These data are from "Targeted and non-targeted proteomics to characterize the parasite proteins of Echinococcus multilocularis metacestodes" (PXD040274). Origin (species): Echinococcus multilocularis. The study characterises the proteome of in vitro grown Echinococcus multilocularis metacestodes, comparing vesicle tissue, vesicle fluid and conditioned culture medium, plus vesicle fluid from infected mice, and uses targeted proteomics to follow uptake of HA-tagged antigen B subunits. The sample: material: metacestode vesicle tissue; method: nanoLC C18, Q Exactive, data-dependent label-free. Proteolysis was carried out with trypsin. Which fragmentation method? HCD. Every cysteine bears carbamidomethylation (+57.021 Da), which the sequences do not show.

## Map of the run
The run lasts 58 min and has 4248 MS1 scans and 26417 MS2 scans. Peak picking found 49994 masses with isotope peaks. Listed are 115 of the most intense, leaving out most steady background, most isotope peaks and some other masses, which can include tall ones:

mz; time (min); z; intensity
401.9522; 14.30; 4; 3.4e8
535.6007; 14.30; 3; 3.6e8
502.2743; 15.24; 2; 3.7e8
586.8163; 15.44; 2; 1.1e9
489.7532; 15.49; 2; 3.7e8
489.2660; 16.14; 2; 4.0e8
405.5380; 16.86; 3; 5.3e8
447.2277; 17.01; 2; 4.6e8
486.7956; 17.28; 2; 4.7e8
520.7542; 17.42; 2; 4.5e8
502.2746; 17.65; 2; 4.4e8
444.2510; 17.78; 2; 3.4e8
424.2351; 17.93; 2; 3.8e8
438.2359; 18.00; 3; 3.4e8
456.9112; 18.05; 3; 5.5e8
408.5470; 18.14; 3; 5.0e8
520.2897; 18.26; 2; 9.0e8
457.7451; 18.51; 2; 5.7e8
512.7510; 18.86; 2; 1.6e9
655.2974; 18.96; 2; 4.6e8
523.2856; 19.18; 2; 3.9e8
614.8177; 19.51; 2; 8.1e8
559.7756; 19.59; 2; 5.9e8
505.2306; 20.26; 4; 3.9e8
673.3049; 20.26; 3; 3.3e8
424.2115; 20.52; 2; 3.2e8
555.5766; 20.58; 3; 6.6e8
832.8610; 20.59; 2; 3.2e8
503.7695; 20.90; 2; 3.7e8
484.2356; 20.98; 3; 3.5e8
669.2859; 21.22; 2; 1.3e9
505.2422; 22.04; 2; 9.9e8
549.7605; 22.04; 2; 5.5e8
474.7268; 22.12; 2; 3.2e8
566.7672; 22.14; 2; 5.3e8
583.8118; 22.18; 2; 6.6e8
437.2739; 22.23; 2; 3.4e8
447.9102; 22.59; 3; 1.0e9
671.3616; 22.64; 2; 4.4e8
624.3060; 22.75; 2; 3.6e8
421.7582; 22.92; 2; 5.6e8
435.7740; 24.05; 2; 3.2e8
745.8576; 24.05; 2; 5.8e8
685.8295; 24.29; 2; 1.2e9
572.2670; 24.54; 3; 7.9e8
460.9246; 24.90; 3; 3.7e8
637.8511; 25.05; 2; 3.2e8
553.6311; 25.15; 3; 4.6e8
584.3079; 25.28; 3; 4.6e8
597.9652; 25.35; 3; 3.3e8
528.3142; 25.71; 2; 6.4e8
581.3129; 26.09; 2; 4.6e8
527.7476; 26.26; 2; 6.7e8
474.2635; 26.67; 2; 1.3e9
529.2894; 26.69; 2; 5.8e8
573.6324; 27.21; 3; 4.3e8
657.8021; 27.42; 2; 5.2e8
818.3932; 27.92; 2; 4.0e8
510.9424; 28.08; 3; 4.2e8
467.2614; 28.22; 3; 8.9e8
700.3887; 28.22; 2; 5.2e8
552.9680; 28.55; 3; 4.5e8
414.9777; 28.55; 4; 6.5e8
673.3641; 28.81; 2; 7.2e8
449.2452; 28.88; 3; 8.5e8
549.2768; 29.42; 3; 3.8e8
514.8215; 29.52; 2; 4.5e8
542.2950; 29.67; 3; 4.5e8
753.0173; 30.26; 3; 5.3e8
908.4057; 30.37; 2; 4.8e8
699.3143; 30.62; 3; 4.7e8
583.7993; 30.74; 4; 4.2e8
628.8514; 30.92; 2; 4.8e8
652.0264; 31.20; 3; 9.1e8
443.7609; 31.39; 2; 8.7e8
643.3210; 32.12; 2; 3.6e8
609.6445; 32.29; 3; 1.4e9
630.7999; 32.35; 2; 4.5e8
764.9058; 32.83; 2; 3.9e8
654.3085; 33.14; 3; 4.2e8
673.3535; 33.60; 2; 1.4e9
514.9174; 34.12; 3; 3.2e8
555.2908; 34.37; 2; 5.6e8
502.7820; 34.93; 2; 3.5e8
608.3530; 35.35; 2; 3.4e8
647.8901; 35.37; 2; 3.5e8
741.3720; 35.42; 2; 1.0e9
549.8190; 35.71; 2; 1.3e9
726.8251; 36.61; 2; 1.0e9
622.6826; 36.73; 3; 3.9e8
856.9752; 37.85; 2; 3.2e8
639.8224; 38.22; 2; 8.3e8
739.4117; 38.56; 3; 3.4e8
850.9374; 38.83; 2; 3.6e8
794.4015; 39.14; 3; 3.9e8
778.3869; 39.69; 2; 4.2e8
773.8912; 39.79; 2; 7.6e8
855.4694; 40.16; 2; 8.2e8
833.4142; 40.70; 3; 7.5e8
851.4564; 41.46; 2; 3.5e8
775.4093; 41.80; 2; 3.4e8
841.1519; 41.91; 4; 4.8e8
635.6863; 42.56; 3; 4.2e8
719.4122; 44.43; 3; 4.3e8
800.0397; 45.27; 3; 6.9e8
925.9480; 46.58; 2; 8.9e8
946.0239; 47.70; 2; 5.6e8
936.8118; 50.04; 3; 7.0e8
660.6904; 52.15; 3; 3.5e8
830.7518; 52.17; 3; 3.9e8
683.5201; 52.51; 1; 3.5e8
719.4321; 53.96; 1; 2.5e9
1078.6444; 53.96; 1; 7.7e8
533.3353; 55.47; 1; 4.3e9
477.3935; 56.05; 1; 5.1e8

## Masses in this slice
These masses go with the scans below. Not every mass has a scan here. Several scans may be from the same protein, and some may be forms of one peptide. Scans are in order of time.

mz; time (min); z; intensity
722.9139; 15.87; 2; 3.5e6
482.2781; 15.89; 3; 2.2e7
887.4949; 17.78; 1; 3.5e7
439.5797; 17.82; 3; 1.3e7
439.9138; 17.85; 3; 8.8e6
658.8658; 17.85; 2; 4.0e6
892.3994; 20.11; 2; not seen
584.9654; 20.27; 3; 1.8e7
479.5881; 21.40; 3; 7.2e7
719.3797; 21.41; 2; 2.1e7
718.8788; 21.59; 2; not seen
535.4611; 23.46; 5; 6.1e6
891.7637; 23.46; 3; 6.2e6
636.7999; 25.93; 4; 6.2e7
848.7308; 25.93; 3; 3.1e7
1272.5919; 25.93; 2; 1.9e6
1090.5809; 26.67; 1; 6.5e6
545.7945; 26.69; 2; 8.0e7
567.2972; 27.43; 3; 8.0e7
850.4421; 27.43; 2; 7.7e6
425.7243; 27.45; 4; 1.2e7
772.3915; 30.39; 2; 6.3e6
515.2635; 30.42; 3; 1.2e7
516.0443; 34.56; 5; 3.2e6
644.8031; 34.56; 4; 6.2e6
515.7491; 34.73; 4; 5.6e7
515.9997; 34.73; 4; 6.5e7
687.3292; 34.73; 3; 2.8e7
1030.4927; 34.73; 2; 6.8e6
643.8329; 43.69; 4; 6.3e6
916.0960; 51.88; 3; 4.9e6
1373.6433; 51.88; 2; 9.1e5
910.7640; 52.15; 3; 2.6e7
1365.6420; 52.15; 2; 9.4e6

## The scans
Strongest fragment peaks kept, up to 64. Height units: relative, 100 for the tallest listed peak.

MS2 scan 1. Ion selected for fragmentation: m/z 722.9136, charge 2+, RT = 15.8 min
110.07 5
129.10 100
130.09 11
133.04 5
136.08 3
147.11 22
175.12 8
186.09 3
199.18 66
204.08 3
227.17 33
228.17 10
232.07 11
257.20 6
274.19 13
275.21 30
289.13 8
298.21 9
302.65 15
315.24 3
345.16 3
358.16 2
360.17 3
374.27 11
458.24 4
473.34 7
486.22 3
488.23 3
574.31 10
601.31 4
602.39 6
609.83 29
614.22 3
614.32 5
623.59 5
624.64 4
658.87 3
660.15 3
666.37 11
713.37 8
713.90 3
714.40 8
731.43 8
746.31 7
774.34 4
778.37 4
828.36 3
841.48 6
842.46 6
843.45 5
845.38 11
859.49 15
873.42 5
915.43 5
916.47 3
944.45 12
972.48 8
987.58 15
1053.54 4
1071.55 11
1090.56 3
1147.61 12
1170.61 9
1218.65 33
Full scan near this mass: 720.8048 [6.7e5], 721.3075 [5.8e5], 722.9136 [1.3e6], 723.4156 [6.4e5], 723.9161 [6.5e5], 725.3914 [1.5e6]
Best hit: LIACKQEEVVKK - confident, 99%
Protein: dihydropyrimidinase (EmuJ_000953400, A0A068YBB3)
Peak assignments: {"129.10": "y1-H2O", "130.09": "y1-NH3", "133.04": "imm. C(cam)", "147.11": "y1", "199.18": "a2", "204.08": "int AC-CO", "227.17": "b2", "228.17": "int VK", "232.07": "int AC", "257.20": "y2-H2O", "275.21": "y2", "289.13": "int CK", "298.21": "b3", "345.16": "int IAC", "358.16": "int EEV", "360.17": "int ACK", "374.27": "y3", "458.24": "b4", "473.34": "y4", "486.22": "int QEEV", "488.23": "int ACKQ", "574.31": "y9++", "601.31": "y10-NH3++", "602.39": "y5", "609.83": "y10++", "666.37": "y11++", "713.90": "precursor-H2O++", "714.40": "b6", "731.43": "y6", "841.48": "y7-H2O", "842.46": "y7-NH3", "843.45": "b7", "859.49": "y7", "972.48": "b8", "987.58": "y8", "1053.54": "b9-H2O", "1071.55": "b9", "1147.61": "y9", "1170.61": "b10", "1218.65": "y10"}

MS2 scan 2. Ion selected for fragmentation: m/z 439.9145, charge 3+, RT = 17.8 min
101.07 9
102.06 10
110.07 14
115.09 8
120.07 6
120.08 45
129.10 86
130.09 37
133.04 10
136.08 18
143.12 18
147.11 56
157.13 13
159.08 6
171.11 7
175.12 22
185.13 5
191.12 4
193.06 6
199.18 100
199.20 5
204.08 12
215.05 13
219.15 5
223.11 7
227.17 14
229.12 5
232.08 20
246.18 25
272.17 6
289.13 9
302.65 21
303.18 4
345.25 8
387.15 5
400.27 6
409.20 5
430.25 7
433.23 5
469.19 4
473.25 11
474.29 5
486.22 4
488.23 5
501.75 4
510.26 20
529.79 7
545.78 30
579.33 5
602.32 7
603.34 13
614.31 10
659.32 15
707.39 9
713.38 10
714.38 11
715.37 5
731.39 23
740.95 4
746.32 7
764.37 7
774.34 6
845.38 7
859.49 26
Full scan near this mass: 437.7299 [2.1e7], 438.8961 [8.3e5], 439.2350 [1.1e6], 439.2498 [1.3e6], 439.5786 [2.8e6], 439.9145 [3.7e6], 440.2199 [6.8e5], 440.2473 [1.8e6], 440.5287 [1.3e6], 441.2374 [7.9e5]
Best hit: LIACKQEEVVK picked at isotope +1 - confident, 99%
Protein: dihydropyrimidinase (EmuJ_000953400, A0A068YBB3)
Peak assignments: {"101.07": "imm. Q", "102.06": "imm. E", "129.10": "y1-H2O", "130.09": "y1-NH3", "133.04": "imm. C(cam)", "147.11": "y1", "157.13": "int IA-CO", "185.13": "int IA", "199.18": "a2", "204.08": "int AC-CO", "227.17": "b2", "229.12": "int EV", "232.08": "int AC", "246.18": "y2", "289.13": "int CK", "345.25": "y3", "387.15": "int QEE", "430.25": "y7++", "473.25": "int IACK", "474.29": "y4", "486.22": "int QEEV", "488.23": "int ACKQ", "501.75": "y8-NH3++", "510.26": "y8++", "545.78": "y9++", "602.32": "y10++", "603.34": "y5", "713.38": "y6-H2O", "714.38": "y6-H2O isotope", "731.39": "y6", "859.49": "y7"}

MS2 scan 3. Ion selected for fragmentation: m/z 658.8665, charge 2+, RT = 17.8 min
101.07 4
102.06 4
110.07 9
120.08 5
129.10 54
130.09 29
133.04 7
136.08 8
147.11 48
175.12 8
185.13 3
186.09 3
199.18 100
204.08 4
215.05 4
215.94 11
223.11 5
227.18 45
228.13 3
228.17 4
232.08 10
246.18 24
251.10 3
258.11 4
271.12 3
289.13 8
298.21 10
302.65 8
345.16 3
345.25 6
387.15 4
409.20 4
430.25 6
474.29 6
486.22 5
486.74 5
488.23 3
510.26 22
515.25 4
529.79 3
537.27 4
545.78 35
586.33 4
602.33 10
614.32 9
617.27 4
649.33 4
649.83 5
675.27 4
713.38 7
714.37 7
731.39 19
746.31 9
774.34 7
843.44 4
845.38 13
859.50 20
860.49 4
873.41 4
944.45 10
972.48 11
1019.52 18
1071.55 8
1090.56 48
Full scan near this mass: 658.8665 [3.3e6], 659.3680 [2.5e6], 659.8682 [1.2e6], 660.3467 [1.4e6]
Relative to scan 1, the neutral mass is about 128.09 Da lighter. Recurring here: that scan's b2, b3, b7, b8, b9 and y1. Moved by the same mass: scan 1's y3 to 246.18 (y2 here), y4 to 345.25 (y3 here), y5 to 474.29 (y4 here), y7 to 731.39 (y6 here), y8 to 859.50 (y7 here).
Best hit: LIACKQEEVVK - confident, 99%
Protein: dihydropyrimidinase (EmuJ_000953400, A0A068YBB3)
Peak assignments: {"101.07": "imm. Q", "102.06": "imm. E", "129.10": "y1-H2O", "130.09": "y1-NH3", "133.04": "imm. C(cam)", "147.11": "y1", "185.13": "int IA", "199.18": "a2", "204.08": "int AC-CO", "227.18": "b2", "232.08": "int AC", "246.18": "y2", "258.11": "int QE", "289.13": "int CK", "298.21": "b3", "345.16": "int IAC", "345.25": "y3", "387.15": "int QEE", "430.25": "y7++", "474.29": "y4", "486.22": "int QEEV", "486.74": "b8++", "488.23": "int ACKQ", "510.26": "y8++", "515.25": "int KQEE", "537.27": "y9-NH3++", "545.78": "y9++", "602.33": "y10++", "713.38": "y6-H2O", "731.39": "y6", "843.44": "b7", "859.50": "y7", "972.48": "b8", "1019.52": "y8", "1071.55": "b9", "1090.56": "y9"}

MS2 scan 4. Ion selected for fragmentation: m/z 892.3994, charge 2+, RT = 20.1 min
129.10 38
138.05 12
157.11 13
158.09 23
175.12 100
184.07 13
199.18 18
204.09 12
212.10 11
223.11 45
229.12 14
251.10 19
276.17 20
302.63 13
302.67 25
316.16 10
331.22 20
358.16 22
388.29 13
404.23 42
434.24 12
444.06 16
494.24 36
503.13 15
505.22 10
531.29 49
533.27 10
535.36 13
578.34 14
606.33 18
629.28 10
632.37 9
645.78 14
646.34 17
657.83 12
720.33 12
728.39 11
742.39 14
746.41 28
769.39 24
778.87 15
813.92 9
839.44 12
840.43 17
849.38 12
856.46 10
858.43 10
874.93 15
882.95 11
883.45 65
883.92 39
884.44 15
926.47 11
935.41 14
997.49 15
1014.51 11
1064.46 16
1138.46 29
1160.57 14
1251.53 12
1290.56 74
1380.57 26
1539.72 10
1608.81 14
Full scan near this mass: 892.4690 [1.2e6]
Best hit: SYSRPEECEIEATGR - confident, 99%
Protein: dihydropyrimidinase (EmuJ_000953400, A0A068YBB3)
Peak assignments: {"157.11": "y1-H2O", "158.09": "y1-NH3", "175.12": "y1", "223.11": "a2", "251.10": "b2", "316.16": "y3-NH3", "404.23": "y4", "494.24": "b4", "533.27": "y5", "645.78": "y11++", "646.34": "y6", "720.33": "b6", "849.38": "b7", "935.41": "y8", "1064.46": "y9", "1138.46": "b9", "1251.53": "b10", "1290.56": "y11", "1380.57": "b11"}

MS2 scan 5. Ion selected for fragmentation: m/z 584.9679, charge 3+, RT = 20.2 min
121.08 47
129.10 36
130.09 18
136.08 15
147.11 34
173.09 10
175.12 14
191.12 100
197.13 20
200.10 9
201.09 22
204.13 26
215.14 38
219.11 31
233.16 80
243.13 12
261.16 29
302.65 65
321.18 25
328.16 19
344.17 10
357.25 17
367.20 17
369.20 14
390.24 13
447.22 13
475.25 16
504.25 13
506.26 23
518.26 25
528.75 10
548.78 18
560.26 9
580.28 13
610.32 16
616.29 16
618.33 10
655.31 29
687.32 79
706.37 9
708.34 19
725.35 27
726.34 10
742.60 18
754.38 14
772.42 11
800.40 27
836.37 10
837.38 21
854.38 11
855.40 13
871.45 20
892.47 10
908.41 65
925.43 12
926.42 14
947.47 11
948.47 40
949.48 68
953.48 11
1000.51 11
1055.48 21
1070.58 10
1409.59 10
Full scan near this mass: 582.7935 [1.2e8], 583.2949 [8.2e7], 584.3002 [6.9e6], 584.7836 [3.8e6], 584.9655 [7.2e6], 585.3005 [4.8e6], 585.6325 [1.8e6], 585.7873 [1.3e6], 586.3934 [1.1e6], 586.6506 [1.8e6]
Best hit: CRELGAIAQVHAENGK - confident, 99%
Protein: dihydropyrimidinase (EmuJ_000953400, A0A068YBB3)
Peak assignments: {"129.10": "y1-H2O", "130.09": "y1-NH3", "147.11": "y1", "204.13": "y2", "328.16": "y6++", "344.17": "b6++", "447.22": "y4", "518.26": "y5", "616.29": "b5", "618.33": "b11++", "655.31": "y6", "687.32": "b6", "754.38": "y7", "772.42": "a7", "800.40": "b7", "871.45": "b8", "953.48": "y9"}

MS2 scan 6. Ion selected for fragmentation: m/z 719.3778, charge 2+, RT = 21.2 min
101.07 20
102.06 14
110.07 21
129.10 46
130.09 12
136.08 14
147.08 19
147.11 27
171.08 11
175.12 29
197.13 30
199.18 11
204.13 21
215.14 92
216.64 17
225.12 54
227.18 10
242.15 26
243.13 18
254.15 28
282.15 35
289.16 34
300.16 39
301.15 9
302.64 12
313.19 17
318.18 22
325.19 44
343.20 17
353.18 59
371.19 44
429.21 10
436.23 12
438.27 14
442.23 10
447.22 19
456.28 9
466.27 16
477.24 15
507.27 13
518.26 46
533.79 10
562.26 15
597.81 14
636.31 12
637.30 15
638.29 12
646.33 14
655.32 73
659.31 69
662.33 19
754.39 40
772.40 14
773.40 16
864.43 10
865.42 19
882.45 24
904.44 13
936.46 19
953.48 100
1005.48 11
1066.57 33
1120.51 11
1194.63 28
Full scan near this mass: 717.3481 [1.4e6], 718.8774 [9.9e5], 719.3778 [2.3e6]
Best hit: ELGAIAQVHAENGK picked at isotope +1 - confident, 99%
Protein: dihydropyrimidinase (EmuJ_000953400, A0A068YBB3)
Peak assignments: {"101.07": "imm. Q", "102.06": "a1", "110.07": "imm. H", "129.10": "y1-H2O", "130.09": "y1-NH3", "147.11": "y1", "204.13": "y2", "215.14": "a2", "225.12": "b2-H2O", "242.15": "int LGA", "243.13": "b2", "282.15": "b3-H2O", "300.16": "b3", "301.15": "y3-NH3", "313.19": "int IAQ", "318.18": "y3", "343.20": "a4", "353.18": "b4-H2O", "371.19": "b4", "429.21": "y4-H2O", "436.23": "int AQVH", "447.22": "y4", "466.27": "b5-H2O", "477.24": "y9++", "518.26": "y5", "533.79": "y10++", "597.81": "y12++", "637.30": "y6-H2O", "638.29": "y6-NH3", "655.32": "y6", "754.39": "y7", "864.43": "y8-H2O", "865.42": "y8-NH3", "882.45": "y8", "936.46": "y9-NH3", "953.48": "y9", "1066.57": "y10", "1194.63": "y12"}

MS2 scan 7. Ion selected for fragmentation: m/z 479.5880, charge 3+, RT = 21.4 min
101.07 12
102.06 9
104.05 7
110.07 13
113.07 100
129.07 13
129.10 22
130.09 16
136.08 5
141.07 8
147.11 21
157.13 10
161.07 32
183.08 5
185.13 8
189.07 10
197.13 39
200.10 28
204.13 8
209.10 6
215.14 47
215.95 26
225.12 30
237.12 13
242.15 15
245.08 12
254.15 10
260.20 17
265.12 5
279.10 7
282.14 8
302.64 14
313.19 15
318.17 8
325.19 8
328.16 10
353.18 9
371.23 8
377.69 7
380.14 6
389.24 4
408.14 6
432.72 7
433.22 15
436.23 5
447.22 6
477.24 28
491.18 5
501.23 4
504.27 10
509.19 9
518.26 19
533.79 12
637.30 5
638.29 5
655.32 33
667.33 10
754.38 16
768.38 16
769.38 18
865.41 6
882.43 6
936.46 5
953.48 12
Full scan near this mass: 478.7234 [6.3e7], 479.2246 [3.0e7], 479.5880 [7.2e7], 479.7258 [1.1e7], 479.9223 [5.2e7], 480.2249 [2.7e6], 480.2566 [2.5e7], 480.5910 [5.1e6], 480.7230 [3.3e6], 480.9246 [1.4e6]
Relative to scan 5, the neutral mass is about 316.14 Da lighter. Recurring here: that scan's y1, y2, y4, y5, y6, y6++, y7 and y9.
Best hit: ELGAIAQVHAENGK - confident, 99%
Protein: dihydropyrimidinase (EmuJ_000953400, A0A068YBB3)
Peak assignments: {"101.07": "imm. Q", "102.06": "a1", "110.07": "imm. H", "129.07": "int GA", "129.10": "y1-H2O", "130.09": "y1-NH3", "147.11": "y1", "157.13": "int AI-CO", "185.13": "int AI", "200.10": "int AQ", "204.13": "y2", "209.10": "int HA", "215.14": "a2", "225.12": "b2-H2O", "242.15": "int LGA", "282.14": "b3-H2O", "313.19": "int IAQ", "318.17": "y3", "328.16": "y6++", "353.18": "b4-H2O", "377.69": "y7++", "432.72": "y8-H2O++", "433.22": "y8-NH3++", "436.23": "int AQVH", "447.22": "y4", "477.24": "y9++", "501.23": "y5-NH3", "518.26": "y5", "533.79": "y10++", "637.30": "y6-H2O", "638.29": "y6-NH3", "655.32": "y6", "754.38": "y7", "865.41": "y8-NH3", "882.43": "y8", "936.46": "y9-NH3", "953.48": "y9"}
Probable second peptide in the scan: GMTYDEIK (2+, m/z 478.72): b2 189.07, y2 260.20, y3 389.24, y4 504.27, y5 667.33, y6 768.38

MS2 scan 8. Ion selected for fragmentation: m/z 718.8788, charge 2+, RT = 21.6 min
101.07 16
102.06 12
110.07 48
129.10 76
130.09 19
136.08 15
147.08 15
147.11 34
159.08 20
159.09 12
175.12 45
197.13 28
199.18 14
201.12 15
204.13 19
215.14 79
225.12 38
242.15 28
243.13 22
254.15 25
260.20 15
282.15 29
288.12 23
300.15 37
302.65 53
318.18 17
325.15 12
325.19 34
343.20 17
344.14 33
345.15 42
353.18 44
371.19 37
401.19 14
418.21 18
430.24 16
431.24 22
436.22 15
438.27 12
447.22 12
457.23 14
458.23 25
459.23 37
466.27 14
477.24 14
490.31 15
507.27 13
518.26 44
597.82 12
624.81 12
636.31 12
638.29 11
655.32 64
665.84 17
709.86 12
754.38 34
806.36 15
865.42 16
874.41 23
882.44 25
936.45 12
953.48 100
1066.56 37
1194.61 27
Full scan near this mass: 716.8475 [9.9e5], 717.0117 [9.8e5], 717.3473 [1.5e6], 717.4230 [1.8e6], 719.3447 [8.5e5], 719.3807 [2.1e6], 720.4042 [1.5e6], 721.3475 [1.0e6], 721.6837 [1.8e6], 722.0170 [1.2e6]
Same neutral mass as scan 7, at another charge and at about the same time. The peaks in common include scan 7's y3, y4, y5, y6, y7, y8, y9 and y9++.
Best hit: ELGAIAQVHAENGK - confident, 99%
Protein: dihydropyrimidinase (EmuJ_000953400, A0A068YBB3)
Peak assignments: {"101.07": "imm. Q", "102.06": "a1", "110.07": "imm. H", "129.10": "y1-H2O", "130.09": "y1-NH3", "147.11": "y1", "204.13": "y2", "215.14": "a2", "225.12": "b2-H2O", "242.15": "int LGA", "243.13": "b2", "282.15": "b3-H2O", "300.15": "b3", "318.18": "y3", "343.20": "a4", "353.18": "b4-H2O", "371.19": "b4", "447.22": "y4", "466.27": "b5-H2O", "477.24": "y9++", "518.26": "y5", "597.82": "y12++", "638.29": "y6-NH3", "655.32": "y6", "754.38": "y7", "865.42": "y8-NH3", "882.44": "y8", "936.45": "y9-NH3", "953.48": "y9", "1066.56": "y10", "1194.61": "y12"}

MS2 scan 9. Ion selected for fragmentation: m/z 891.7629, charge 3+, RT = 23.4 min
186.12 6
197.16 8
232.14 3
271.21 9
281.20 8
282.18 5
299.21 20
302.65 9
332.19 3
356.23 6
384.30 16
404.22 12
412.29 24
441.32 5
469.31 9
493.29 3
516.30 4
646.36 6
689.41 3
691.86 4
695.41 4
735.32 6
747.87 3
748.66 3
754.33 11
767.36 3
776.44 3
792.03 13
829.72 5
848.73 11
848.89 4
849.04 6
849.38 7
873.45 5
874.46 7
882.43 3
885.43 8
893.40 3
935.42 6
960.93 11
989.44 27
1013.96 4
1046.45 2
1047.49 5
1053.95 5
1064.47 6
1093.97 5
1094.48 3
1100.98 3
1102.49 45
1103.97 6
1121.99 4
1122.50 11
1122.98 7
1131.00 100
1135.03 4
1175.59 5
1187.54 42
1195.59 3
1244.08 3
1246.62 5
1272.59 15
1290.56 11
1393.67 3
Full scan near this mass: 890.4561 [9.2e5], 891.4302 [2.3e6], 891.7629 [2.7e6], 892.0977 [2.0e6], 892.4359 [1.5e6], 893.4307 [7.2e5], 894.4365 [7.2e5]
Best hit: KGILGPEGHSYSRPEECEIEATGR picked at isotope +1 - confident, 99%
Protein: dihydropyrimidinase (EmuJ_000953400, A0A068YBB3)
Peak assignments: {"186.12": "b2", "232.14": "y2", "271.21": "a3", "281.20": "b3-H2O", "282.18": "b3-NH3", "299.21": "b3", "384.30": "a4", "404.22": "y4", "412.29": "b4", "441.32": "a5", "469.31": "b5", "646.36": "y6", "691.86": "b13++", "695.41": "b7", "767.36": "y13++", "792.03": "y21+++", "829.72": "y22+++", "848.73": "y23+++", "848.89": "y14++", "849.38": "y14++ isotope", "885.43": "precursor-H2O+++", "935.42": "y8", "960.93": "y16++", "989.44": "y17++", "1013.96": "b18++", "1046.45": "y9-H2O", "1053.95": "y18++", "1064.47": "y9", "1093.97": "y19-NH3++", "1102.49": "y19++", "1121.99": "y20-H2O++", "1122.50": "y20-NH3++", "1131.00": "y20++", "1135.03": "b20++", "1187.54": "y21++", "1244.08": "y22++", "1272.59": "y23++", "1290.56": "y11"}

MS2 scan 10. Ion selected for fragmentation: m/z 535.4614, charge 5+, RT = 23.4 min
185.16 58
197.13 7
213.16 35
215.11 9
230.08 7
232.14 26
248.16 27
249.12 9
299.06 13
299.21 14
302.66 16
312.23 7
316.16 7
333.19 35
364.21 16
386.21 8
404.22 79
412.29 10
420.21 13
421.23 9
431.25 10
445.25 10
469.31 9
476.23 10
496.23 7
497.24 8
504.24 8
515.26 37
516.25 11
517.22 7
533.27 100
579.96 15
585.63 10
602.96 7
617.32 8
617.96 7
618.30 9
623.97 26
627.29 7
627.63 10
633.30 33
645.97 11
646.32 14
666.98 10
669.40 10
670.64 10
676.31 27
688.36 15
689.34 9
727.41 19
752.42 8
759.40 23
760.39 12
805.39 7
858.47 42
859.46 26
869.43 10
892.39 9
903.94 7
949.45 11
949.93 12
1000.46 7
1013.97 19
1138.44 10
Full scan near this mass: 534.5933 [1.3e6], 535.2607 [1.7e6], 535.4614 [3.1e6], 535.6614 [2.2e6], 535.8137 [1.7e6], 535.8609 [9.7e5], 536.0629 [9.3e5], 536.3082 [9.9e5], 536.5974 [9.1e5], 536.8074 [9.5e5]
Best hit: KGILGPEGHSYSRPEECEIEATGR picked at isotope +1 - confident, 99%
Protein: dihydropyrimidinase (EmuJ_000953400, A0A068YBB3)
Peak assignments: {"215.11": "y2-NH3", "232.14": "y2", "299.21": "b3", "316.16": "y3-NH3", "333.19": "y3", "386.21": "y4-H2O", "404.22": "y4", "412.29": "b4", "445.25": "b9++", "469.31": "b5", "515.26": "y5-H2O", "533.27": "y5", "579.96": "b16+++", "633.30": "b17+++", "676.31": "b18+++", "752.42": "b8", "869.43": "b16++", "892.39": "y15++", "949.45": "b17++", "1013.97": "b18++"}

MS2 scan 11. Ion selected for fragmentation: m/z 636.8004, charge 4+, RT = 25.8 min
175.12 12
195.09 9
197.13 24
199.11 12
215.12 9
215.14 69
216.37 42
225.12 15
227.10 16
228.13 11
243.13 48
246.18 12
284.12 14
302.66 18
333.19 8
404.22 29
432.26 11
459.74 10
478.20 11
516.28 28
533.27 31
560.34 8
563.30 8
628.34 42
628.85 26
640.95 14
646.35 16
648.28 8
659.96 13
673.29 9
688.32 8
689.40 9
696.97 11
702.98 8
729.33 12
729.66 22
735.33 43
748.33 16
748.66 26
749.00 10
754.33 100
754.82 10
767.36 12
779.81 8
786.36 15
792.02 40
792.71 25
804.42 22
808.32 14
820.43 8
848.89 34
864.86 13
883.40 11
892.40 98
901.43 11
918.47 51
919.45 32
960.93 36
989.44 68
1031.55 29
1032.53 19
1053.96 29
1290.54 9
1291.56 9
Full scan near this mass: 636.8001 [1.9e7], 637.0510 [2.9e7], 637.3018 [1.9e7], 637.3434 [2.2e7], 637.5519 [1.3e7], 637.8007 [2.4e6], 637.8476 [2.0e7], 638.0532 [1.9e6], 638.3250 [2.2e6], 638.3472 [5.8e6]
Compared with scan 4, this peptide measures about 760.39 Da heavier. Recurring here: scan 4's y1, y4, y5, y6 and y11.
Best hit: GILGPEGHSYSRPEECEIEATGR - confident, 99%
Protein: dihydropyrimidinase (EmuJ_000953400, A0A068YBB3)
Peak assignments: {"175.12": "y1", "195.09": "int GH", "199.11": "int PE-CO", "215.12": "y2-NH3", "227.10": "int PE", "284.12": "int GPE", "333.19": "y3", "404.22": "y4", "533.27": "y5", "628.34": "y6-H2O", "640.95": "y16+++", "646.35": "y6", "659.96": "y17+++", "702.98": "y18+++", "735.33": "y19+++", "754.33": "y20+++", "767.36": "y13++", "792.02": "y21+++", "848.89": "y14++", "883.40": "y15-H2O++", "892.40": "y15++", "960.93": "y16++", "989.44": "y17++", "1053.96": "y18++", "1290.54": "y11"}
Probable second peptide in the scan: ELINDEKWVK (2+, m/z 637.35): b2 243.13, y2 246.18, y3 432.26, y5 689.40, y7 918.47, y8 1031.55

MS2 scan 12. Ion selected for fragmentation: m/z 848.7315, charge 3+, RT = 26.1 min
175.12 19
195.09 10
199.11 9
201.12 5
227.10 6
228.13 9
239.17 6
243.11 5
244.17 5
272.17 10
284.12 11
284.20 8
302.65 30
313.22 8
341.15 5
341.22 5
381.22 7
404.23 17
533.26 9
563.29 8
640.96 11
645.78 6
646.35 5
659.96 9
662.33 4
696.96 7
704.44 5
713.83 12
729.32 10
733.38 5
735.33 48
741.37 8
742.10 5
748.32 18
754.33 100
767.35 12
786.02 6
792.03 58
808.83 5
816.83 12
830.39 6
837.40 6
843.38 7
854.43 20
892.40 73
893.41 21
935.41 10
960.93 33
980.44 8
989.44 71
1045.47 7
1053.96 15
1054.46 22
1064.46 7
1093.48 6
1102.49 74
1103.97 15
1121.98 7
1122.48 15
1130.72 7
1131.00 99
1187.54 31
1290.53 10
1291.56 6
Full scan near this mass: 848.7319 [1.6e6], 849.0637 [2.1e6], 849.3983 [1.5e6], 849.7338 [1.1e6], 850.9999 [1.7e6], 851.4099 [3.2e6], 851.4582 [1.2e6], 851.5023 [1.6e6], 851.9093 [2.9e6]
Same neutral mass as scan 11, at another charge and at about the same time. The peaks in common include scan 11's y6, y13++, y15++, y16++, y17++, y18++, y20+++ and y21+++.
Best hit: GILGPEGHSYSRPEECEIEATGR - confident, 99%
Protein: dihydropyrimidinase (EmuJ_000953400, A0A068YBB3)
Peak assignments: {"175.12": "y1", "195.09": "int GH", "199.11": "int PE-CO", "227.10": "int PE", "284.12": "int GPE", "284.20": "b3", "313.22": "a4", "341.15": "int GPEG", "341.22": "b4", "404.23": "y4", "533.26": "y5", "645.78": "y11++", "646.35": "y6", "754.33": "y20+++", "767.35": "y13++", "792.03": "y21+++", "892.40": "y15++", "935.41": "y8", "960.93": "y16++", "980.44": "y17-H2O++", "989.44": "y17++", "1053.96": "y18++", "1054.46": "y18++ isotope", "1064.46": "y9", "1093.48": "y19-H2O++", "1102.49": "y19++", "1121.98": "y20-H2O++", "1122.48": "y20-NH3++", "1131.00": "y20++", "1187.54": "y21++"}

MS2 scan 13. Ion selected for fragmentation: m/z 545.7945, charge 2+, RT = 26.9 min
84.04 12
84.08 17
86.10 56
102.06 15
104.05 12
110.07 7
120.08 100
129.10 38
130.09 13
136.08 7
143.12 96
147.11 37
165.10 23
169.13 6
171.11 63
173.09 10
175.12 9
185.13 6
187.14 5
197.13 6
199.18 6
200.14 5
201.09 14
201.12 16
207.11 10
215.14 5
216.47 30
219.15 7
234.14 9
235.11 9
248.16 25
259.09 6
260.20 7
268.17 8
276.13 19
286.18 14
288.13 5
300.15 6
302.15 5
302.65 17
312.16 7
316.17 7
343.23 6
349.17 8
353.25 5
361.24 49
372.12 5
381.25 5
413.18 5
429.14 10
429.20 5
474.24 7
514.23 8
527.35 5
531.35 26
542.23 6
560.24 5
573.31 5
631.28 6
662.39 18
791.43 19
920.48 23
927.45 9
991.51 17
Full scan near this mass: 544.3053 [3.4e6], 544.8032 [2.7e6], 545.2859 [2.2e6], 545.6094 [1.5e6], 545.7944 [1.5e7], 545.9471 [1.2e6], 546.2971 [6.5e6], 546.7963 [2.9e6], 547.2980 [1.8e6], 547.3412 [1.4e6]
Best hit: VAEEMGILTK - confident, 99%
Protein: dihydropyrimidinase (EmuJ_000953400, A0A068YBB3)
Peak assignments: {"84.04": "imm. E-H2O", "84.08": "imm. K-NH3", "86.10": "imm. L/I", "102.06": "imm. E", "104.05": "imm. M", "129.10": "y1-H2O", "130.09": "y1-NH3", "143.12": "a2", "147.11": "y1", "171.11": "b2", "173.09": "int AE-CO", "187.14": "int LT-CO", "197.13": "int LT-H2O", "201.09": "int AE", "215.14": "int LT", "248.16": "y2", "259.09": "int EE", "300.15": "b3", "302.15": "int MGI", "343.23": "y3-H2O", "361.24": "y3", "429.20": "b4", "531.35": "y5", "542.23": "b5-H2O", "560.24": "b5", "662.39": "y6", "791.43": "y7", "920.48": "y8", "991.51": "y9"}

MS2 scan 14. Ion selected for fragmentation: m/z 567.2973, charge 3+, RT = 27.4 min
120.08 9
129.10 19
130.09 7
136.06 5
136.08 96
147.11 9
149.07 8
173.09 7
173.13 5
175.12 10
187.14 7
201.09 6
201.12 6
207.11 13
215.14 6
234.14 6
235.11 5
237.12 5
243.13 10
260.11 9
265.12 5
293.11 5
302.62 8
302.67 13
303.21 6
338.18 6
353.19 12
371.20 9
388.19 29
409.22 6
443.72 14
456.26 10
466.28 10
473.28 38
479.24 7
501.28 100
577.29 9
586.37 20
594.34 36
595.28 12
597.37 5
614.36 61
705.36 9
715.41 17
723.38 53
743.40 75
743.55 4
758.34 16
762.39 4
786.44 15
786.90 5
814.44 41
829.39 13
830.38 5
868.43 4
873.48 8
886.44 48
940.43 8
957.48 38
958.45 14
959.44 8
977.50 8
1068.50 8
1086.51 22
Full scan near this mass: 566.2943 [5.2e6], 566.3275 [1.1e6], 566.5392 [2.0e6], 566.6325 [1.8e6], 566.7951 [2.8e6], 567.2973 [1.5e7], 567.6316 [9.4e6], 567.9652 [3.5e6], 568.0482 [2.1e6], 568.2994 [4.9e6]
Best hit: RGSSILEAYEQYRK - confident, 99%
Protein: dihydropyrimidinase (EmuJ_000953400, A0A068YBB3)
Peak assignments: {"129.10": "y1-H2O", "130.09": "y1-NH3", "136.08": "imm. Y", "147.11": "y1", "173.09": "int EA-CO", "173.13": "int SI-CO", "201.09": "int EA", "201.12": "int SI", "207.11": "int AY-CO", "215.14": "int LE-CO", "235.11": "int AY", "243.13": "int LE", "265.12": "int YE-CO", "293.11": "int YE", "303.21": "y2", "353.19": "y5-H2O++", "388.19": "b4", "443.72": "y6++", "466.28": "y3", "473.28": "a5", "479.24": "y7++", "501.28": "b5", "586.37": "a6", "594.34": "y4", "614.36": "b6", "705.36": "y5-H2O", "715.41": "a7", "723.38": "y5", "743.40": "b7", "786.44": "a8", "814.44": "b8", "868.43": "y6-H2O", "886.44": "y6", "957.48": "y7", "977.50": "b9", "1086.51": "y8"}

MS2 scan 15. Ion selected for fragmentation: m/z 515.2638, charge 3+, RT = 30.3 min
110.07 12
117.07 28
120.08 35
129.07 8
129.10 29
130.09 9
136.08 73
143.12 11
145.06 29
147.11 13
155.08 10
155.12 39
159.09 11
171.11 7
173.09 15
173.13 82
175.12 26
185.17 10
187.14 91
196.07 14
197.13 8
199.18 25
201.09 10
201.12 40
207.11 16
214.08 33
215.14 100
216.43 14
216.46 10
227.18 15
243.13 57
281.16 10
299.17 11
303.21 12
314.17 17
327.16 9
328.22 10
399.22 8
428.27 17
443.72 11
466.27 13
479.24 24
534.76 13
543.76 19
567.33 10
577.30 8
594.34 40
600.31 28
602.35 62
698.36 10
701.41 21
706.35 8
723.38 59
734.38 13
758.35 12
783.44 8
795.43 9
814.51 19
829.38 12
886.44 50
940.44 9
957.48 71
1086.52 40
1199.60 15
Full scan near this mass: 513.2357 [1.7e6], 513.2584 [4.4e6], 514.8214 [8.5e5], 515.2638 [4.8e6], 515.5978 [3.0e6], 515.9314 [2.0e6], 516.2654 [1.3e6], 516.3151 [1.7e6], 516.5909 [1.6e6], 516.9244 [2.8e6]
Relative to scan 14, this peptide measures about 156.10 Da lighter. The peaks in common include scan 14's y3, y4, y5, y6, y6++, y7, y7++ and y8.
Best hit: GSSILEAYEQYRK - confident, 99%
Protein: dihydropyrimidinase (EmuJ_000953400, A0A068YBB3)
Peak assignments: {"117.07": "a2", "129.10": "y1-H2O", "130.09": "y1-NH3", "136.08": "imm. Y", "145.06": "b2", "147.11": "y1", "214.08": "b3-H2O", "303.21": "y2", "314.17": "int LEA", "327.16": "b4-H2O", "443.72": "y6++", "466.27": "y3", "479.24": "y7++", "534.76": "y8-H2O++", "543.76": "y8++", "594.34": "y4", "600.31": "y9++", "706.35": "y5-NH3", "723.38": "y5", "886.44": "y6", "957.48": "y7", "1086.52": "y8", "1199.60": "y9"}
Probable second peptide in the scan: TLIVPSTLGK (2+, m/z 514.82): b2 215.14, b3 328.22, y6 602.35, y7 701.41, y8 814.51

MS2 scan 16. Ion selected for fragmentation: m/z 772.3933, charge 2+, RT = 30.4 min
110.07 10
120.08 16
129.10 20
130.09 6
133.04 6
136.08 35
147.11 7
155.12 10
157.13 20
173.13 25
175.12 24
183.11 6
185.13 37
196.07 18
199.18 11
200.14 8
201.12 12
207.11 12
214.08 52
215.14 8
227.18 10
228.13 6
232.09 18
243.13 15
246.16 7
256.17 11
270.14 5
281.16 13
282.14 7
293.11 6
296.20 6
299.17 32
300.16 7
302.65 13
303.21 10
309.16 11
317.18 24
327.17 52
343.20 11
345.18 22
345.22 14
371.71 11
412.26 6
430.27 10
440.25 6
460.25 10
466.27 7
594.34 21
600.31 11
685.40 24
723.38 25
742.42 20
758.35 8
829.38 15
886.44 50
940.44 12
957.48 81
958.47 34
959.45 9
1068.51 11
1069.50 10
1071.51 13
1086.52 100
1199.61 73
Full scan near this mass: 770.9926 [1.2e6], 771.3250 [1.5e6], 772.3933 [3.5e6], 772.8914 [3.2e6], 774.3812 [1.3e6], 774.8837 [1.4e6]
The same neutral mass as scan 15, in a different charge state and at about the same time. Recurring here: that scan's y3, y4, y5, y6, y7, y8, y9 and y9++.
Best hit: GSSILEAYEQYRK - confident, 99%
Protein: dihydropyrimidinase (EmuJ_000953400, A0A068YBB3)
Peak assignments: {"129.10": "y1-H2O", "130.09": "y1-NH3", "136.08": "imm. Y", "147.11": "y1", "173.13": "int SI-CO", "183.11": "int SI-H2O", "199.18": "int IL-CO", "201.12": "int SI", "214.08": "b3-H2O", "215.14": "int LE-CO", "227.18": "int IL", "232.09": "b3", "243.13": "int LE", "293.11": "int YE", "303.21": "y2", "317.18": "a4", "327.17": "b4-H2O", "345.18": "b4", "440.25": "b5-H2O", "466.27": "y3", "594.34": "y4", "600.31": "y9++", "723.38": "y5", "886.44": "y6", "957.48": "y7", "1068.51": "y8-H2O", "1069.50": "y8-NH3", "1086.52": "y8", "1199.61": "y9"}

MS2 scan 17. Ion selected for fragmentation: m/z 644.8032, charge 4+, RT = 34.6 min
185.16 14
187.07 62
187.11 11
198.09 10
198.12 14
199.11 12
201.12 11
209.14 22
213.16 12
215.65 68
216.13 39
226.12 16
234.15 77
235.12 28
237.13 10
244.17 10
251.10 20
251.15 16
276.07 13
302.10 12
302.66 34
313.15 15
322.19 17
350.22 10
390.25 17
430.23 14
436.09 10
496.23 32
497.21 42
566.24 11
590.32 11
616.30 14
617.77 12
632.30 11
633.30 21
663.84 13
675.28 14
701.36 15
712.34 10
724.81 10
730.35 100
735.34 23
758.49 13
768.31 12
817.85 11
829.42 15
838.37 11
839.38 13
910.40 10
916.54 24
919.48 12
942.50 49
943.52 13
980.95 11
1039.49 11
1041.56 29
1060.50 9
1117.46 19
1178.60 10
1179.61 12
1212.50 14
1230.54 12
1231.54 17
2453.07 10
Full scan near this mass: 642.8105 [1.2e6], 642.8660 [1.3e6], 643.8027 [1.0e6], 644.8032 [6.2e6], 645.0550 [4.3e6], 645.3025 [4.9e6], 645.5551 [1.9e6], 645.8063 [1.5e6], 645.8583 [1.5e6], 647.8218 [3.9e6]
Best hit: DADSKVCCDYALHVIVPHFDSK - probable, 90%
Protein: dihydropyrimidinase (EmuJ_000953400, A0A068YBB3)
Peak assignments: {"187.07": "b2", "216.13": "y2-H2O", "234.15": "y2", "302.10": "b3", "322.19": "int ALH", "430.23": "int DSKV", "436.09": "int CCD", "496.23": "y4", "497.21": "int PHFD", "616.30": "b6", "633.30": "y5", "712.34": "y6-H2O", "730.35": "y6", "768.31": "b13++", "817.85": "b14++", "829.42": "y7", "942.50": "y8", "980.95": "y16++", "1041.56": "y9"}

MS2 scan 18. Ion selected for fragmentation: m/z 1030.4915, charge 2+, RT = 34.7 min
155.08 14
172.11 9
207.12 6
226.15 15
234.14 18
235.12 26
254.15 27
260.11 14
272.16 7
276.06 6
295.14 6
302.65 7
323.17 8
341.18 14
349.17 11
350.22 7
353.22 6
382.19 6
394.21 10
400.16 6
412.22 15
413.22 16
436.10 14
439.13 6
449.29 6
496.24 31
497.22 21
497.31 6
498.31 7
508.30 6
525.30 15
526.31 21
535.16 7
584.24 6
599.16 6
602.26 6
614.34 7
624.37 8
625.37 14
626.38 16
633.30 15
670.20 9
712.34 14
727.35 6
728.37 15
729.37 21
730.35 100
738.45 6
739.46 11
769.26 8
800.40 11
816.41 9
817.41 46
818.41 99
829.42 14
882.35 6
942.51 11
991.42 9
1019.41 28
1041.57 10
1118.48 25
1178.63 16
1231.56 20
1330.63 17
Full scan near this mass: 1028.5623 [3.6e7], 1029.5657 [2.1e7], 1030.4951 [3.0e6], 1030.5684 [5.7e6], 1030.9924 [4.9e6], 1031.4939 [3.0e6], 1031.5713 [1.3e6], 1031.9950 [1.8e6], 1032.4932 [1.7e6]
Relative to scan 17, this peptide measures about 516.22 Da lighter. Shared peaks include that scan's y2, y4, y5, y6, y7, y8 and y9.
Best hit: VCCDYALHVIVPHFDSK - confident, 99%
Protein: dihydropyrimidinase (EmuJ_000953400, A0A068YBB3)
Peak assignments: {"234.14": "y2", "260.11": "b2", "349.17": "y3", "350.22": "int LHV", "400.16": "int HFD", "436.10": "int CCD", "439.13": "int CDY", "449.29": "int HVIV", "496.24": "y4", "497.22": "int PHFD", "535.16": "b4", "584.24": "int PHFDS", "599.16": "int CCDY", "633.30": "y5", "712.34": "y6-H2O", "730.35": "y6", "769.26": "b6", "829.42": "y7", "882.35": "b7", "942.51": "y8", "991.42": "a8", "1019.41": "b8", "1041.57": "y9", "1118.48": "b9", "1178.63": "y10", "1231.56": "b10", "1330.63": "b11"}

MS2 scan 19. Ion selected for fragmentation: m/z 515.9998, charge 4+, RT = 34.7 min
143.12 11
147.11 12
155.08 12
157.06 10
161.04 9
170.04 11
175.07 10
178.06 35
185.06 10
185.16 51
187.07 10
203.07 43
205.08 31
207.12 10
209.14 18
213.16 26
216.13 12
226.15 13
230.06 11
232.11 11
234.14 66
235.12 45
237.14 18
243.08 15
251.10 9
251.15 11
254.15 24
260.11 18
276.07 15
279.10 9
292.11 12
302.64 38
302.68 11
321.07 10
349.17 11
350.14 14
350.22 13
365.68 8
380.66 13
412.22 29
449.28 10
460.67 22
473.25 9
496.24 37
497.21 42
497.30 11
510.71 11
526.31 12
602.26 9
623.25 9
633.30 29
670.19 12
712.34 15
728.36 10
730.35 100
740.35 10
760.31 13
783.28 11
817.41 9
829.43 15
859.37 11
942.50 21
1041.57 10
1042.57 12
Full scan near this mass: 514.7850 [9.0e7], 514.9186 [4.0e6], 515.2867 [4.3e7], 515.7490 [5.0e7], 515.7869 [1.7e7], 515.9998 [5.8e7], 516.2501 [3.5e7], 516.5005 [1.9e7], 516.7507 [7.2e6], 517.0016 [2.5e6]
Best hit: VCCDYALHVIVPHFDSK picked at isotope +1 - confident, 99%
Protein: dihydropyrimidinase (EmuJ_000953400, A0A068YBB3)
Peak assignments: {"147.11": "y1", "216.13": "y2-H2O", "232.11": "a2", "234.14": "y2", "260.11": "b2", "349.17": "y3", "350.14": "int DYA", "350.22": "int LHV", "365.68": "y6++", "449.28": "int HVIV", "496.24": "y4", "497.21": "int PHFD", "633.30": "y5", "712.34": "y6-H2O", "730.35": "y6", "829.43": "y7", "942.50": "y8", "1041.57": "y9", "1042.57": "y9 isotope"}

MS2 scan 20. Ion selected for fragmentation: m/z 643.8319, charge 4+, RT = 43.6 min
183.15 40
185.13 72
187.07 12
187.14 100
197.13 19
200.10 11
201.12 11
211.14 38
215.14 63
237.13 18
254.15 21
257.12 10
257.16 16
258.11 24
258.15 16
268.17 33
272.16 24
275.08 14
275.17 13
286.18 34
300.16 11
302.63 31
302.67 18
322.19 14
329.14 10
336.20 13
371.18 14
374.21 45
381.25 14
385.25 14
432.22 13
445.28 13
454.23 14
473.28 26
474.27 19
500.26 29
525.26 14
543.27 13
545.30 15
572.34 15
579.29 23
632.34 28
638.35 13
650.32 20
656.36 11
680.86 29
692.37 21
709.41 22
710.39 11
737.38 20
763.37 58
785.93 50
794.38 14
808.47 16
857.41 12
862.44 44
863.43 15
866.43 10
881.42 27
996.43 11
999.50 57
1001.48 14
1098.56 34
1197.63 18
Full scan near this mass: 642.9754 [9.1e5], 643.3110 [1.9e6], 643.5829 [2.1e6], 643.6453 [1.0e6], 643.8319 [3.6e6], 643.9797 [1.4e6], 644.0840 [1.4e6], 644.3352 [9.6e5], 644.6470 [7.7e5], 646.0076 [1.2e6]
Best hit: AITLADAANCPLYVVHVMSAGAAQK picked at isotope +1 - confident, 98%
Protein: dihydropyrimidinase (EmuJ_000953400, A0A068YBB3)
Peak assignments: {"183.15": "int PL-CO", "185.13": "b2", "187.07": "int AD", "187.14": "int IT-CO", "197.13": "int IT-H2O", "200.10": "int AQ", "211.14": "int PL", "215.14": "int IT", "237.13": "int VH", "257.12": "int AAN", "257.16": "y2-H2O", "258.11": "int ADA", "258.15": "y2-NH3", "268.17": "b3-H2O", "275.08": "int NC", "275.17": "y2", "286.18": "b3", "300.16": "int LAD", "329.14": "int ADAA", "336.20": "int VVH", "374.21": "int PLY", "381.25": "b4-H2O", "454.23": "y13+++", "473.28": "int PLYV", "474.27": "y5", "500.26": "y10++", "545.30": "y6", "572.34": "int PLYVV", "632.34": "y7", "638.35": "b7-H2O", "656.36": "b7", "680.86": "y13++", "763.37": "y8", "785.93": "y15++", "862.44": "y9", "999.50": "y10", "1001.48": "b10", "1098.56": "y11", "1197.63": "y12"}

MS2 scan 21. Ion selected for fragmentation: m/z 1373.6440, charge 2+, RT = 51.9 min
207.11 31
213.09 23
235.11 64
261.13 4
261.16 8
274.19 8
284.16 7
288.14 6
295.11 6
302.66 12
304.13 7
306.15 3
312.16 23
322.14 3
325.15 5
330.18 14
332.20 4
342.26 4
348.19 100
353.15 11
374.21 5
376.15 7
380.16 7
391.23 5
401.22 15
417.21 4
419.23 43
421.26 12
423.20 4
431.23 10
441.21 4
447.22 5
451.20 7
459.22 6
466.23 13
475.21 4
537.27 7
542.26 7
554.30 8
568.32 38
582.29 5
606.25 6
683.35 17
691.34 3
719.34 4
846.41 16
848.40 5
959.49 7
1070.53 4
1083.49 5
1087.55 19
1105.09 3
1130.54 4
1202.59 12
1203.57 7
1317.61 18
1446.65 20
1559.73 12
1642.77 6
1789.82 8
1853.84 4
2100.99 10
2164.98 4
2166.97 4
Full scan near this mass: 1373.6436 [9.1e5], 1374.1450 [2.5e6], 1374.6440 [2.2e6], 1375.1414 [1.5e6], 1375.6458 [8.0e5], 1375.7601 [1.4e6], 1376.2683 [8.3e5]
Best hit: SFLAYPDVFM[Oxidation]LEDDQLYDFFVR - confident, 99%
Protein: dihydropyrimidinase (EmuJ_000953400, A0A068YBB3)
Peak assignments: {"207.11": "a2", "213.09": "int PD", "235.11": "b2", "261.13": "int M[Oxidation]L", "261.16": "int FL", "274.19": "y2", "295.11": "int FM[Oxidation]", "312.16": "int PDV", "330.18": "b3-H2O", "332.20": "int FLA", "348.19": "b3", "376.15": "int YPD", "391.23": "a4", "401.22": "b4-H2O", "419.23": "b4", "421.26": "y3", "459.22": "int PDVF", "475.21": "int YPDV", "554.30": "a5", "568.32": "y4", "582.29": "b5", "606.25": "int PDVFM[Oxidation]", "683.35": "y5", "719.34": "int PDVFM[Oxidation]L", "846.41": "y6", "959.49": "y7", "1070.53": "y8-NH3", "1087.55": "y8", "1202.59": "y9", "1317.61": "y10", "1446.65": "y11", "1559.73": "y12", "1642.77": "y13-CH4SO", "1853.84": "y14", "2100.99": "y17-CH4SO", "2164.98": "y17"}

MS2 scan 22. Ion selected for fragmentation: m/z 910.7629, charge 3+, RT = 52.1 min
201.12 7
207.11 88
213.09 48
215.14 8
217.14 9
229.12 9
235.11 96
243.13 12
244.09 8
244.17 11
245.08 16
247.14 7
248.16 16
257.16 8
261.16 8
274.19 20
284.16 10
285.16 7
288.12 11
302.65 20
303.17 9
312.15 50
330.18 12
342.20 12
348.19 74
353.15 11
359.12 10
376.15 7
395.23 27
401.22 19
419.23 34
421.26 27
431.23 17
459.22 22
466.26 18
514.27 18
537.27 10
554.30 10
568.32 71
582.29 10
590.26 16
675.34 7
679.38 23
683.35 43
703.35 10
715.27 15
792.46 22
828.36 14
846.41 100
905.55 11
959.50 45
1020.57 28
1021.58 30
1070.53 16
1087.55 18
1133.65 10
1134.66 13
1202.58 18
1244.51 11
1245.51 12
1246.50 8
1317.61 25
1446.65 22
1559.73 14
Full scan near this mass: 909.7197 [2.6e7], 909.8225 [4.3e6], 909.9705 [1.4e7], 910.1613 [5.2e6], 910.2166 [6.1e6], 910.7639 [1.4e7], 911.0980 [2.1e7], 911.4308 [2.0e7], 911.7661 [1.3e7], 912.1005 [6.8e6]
Compared with scan 21, this peptide measures about 16.01 Da lighter. Shared peaks include scan 21's y5, y6, y7, y8, y9, y10, y11 and y12.
Best hit: SFLAYPDVFMLEDDQLYDFFVR - confident, 99%
Protein: dihydropyrimidinase (EmuJ_000953400, A0A068YBB3)
Peak assignments: {"207.11": "a2", "213.09": "int PD", "215.14": "int LE-CO", "235.11": "b2", "243.13": "int LE", "244.09": "int DQ", "245.08": "int ED", "247.14": "int VF", "257.16": "y2-NH3", "261.16": "int FL", "274.19": "y2", "312.15": "int PDV", "330.18": "b3-H2O", "348.19": "b3", "359.12": "int DDQ", "376.15": "int YPD", "401.22": "b4-H2O", "419.23": "b4", "421.26": "y3", "459.22": "int PDVF", "554.30": "a5", "568.32": "y4", "582.29": "b5", "590.26": "int PDVFM", "683.35": "y5", "703.35": "int PDVFML", "846.41": "y6", "959.50": "y7", "1070.53": "y8-NH3", "1087.55": "y8", "1202.58": "y9", "1317.61": "y10", "1446.65": "y11", "1559.73": "y12"}

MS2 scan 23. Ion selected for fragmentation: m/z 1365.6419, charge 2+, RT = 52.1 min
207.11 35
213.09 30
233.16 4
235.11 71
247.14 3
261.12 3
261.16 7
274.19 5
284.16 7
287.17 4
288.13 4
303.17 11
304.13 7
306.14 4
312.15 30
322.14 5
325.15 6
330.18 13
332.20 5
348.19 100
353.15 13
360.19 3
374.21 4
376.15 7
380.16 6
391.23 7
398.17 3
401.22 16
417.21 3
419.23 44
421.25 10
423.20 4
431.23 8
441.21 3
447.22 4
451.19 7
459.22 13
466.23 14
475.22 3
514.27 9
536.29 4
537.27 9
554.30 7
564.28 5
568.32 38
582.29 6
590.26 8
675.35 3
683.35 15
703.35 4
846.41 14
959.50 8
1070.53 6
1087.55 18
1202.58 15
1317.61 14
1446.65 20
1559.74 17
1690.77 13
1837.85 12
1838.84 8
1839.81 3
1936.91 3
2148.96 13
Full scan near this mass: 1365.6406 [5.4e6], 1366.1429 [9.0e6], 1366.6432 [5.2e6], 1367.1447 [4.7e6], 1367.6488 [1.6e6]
Same neutral mass as scan 22, at another charge and at about the same time. Shared peaks include that scan's y5, y6, y7, y8, y9, y10, y11 and y12.
Best hit: SFLAYPDVFMLEDDQLYDFFVR - confident, 99%
Protein: dihydropyrimidinase (EmuJ_000953400, A0A068YBB3)
Peak assignments: {"207.11": "a2", "213.09": "int PD", "233.16": "int FL-CO", "235.11": "b2", "247.14": "int VF", "261.12": "int YP", "261.16": "int FL", "274.19": "y2", "312.15": "int PDV", "330.18": "b3-H2O", "332.20": "int FLA", "348.19": "b3", "376.15": "int YPD", "391.23": "a4", "401.22": "b4-H2O", "419.23": "b4", "421.25": "y3", "459.22": "int PDVF", "475.22": "int YPDV", "554.30": "a5", "564.28": "b5-H2O", "568.32": "y4", "582.29": "b5", "590.26": "int PDVFM", "683.35": "y5", "703.35": "int PDVFML", "846.41": "y6", "959.50": "y7", "1070.53": "y8-NH3", "1087.55": "y8", "1202.58": "y9", "1317.61": "y10", "1446.65": "y11", "1559.74": "y12", "1690.77": "y13", "1837.85": "y14", "1936.91": "y15"}

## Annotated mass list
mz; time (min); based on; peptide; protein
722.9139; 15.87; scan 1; LIACKQEEVVKK; dihydropyrimidinase (A0A068YBB3)
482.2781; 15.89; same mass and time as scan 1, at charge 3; LIACKQEEVVKK; dihydropyrimidinase (A0A068YBB3)
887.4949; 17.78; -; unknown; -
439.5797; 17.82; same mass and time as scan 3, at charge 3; LIACKQEEVVK; dihydropyrimidinase (A0A068YBB3)
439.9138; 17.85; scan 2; LIACKQEEVVK picked at isotope +1; dihydropyrimidinase (A0A068YBB3)
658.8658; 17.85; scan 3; LIACKQEEVVK; dihydropyrimidinase (A0A068YBB3)
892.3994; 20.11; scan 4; SYSRPEECEIEATGR; dihydropyrimidinase (A0A068YBB3)
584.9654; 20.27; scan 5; CRELGAIAQVHAENGK; dihydropyrimidinase (A0A068YBB3)
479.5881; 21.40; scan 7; ELGAIAQVHAENGK; dihydropyrimidinase (A0A068YBB3)
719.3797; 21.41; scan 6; ELGAIAQVHAENGK picked at isotope +1; dihydropyrimidinase (A0A068YBB3)
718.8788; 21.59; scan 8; ELGAIAQVHAENGK; dihydropyrimidinase (A0A068YBB3)
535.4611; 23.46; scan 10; KGILGPEGHSYSRPEECEIEATGR picked at isotope +1; dihydropyrimidinase (A0A068YBB3)
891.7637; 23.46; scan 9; KGILGPEGHSYSRPEECEIEATGR picked at isotope +1; dihydropyrimidinase (A0A068YBB3)
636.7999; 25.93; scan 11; GILGPEGHSYSRPEECEIEATGR; dihydropyrimidinase (A0A068YBB3)
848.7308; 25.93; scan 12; GILGPEGHSYSRPEECEIEATGR; dihydropyrimidinase (A0A068YBB3)
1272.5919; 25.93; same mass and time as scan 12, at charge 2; GILGPEGHSYSRPEECEIEATGR; dihydropyrimidinase (A0A068YBB3)
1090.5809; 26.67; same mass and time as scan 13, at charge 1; VAEEMGILTK; dihydropyrimidinase (A0A068YBB3)
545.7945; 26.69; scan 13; VAEEMGILTK; dihydropyrimidinase (A0A068YBB3)
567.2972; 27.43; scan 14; RGSSILEAYEQYRK; dihydropyrimidinase (A0A068YBB3)
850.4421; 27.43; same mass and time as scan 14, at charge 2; RGSSILEAYEQYRK; dihydropyrimidinase (A0A068YBB3)
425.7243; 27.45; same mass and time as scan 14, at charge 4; RGSSILEAYEQYRK; dihydropyrimidinase (A0A068YBB3)
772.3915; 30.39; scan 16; GSSILEAYEQYRK; dihydropyrimidinase (A0A068YBB3)
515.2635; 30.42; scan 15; GSSILEAYEQYRK; dihydropyrimidinase (A0A068YBB3)
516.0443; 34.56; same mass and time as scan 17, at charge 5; DADSKVCCDYALHVIVPHFDSK; dihydropyrimidinase (A0A068YBB3)
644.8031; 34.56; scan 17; DADSKVCCDYALHVIVPHFDSK; dihydropyrimidinase (A0A068YBB3)
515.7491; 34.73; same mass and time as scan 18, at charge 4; VCCDYALHVIVPHFDSK; dihydropyrimidinase (A0A068YBB3)
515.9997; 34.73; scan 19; VCCDYALHVIVPHFDSK picked at isotope +1; dihydropyrimidinase (A0A068YBB3)
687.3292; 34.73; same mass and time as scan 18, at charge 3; VCCDYALHVIVPHFDSK; dihydropyrimidinase (A0A068YBB3)
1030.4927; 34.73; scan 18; VCCDYALHVIVPHFDSK; dihydropyrimidinase (A0A068YBB3)
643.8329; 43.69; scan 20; AITLADAANCPLYVVHVMSAGAAQK picked at isotope +1; dihydropyrimidinase (A0A068YBB3)
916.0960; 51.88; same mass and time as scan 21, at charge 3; SFLAYPDVFM[Oxidation]LEDDQLYDFFVR; dihydropyrimidinase (A0A068YBB3)
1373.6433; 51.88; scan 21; SFLAYPDVFM[Oxidation]LEDDQLYDFFVR; dihydropyrimidinase (A0A068YBB3)
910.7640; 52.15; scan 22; SFLAYPDVFMLEDDQLYDFFVR; dihydropyrimidinase (A0A068YBB3)
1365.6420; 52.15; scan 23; SFLAYPDVFMLEDDQLYDFFVR; dihydropyrimidinase (A0A068YBB3)

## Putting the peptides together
- Scans 1, 2, 3, 4, 5, 6, 7, 8, 9, 10, 11, 12, 13, 14, 15, 16, 17, 18, 19, 20, 21, 22 and 23: 14 peptides of dihydropyrimidinase (EmuJ_000953400, A0A068YBB3). These scans cover residues 119-164 and 173-270 of its 594 residues.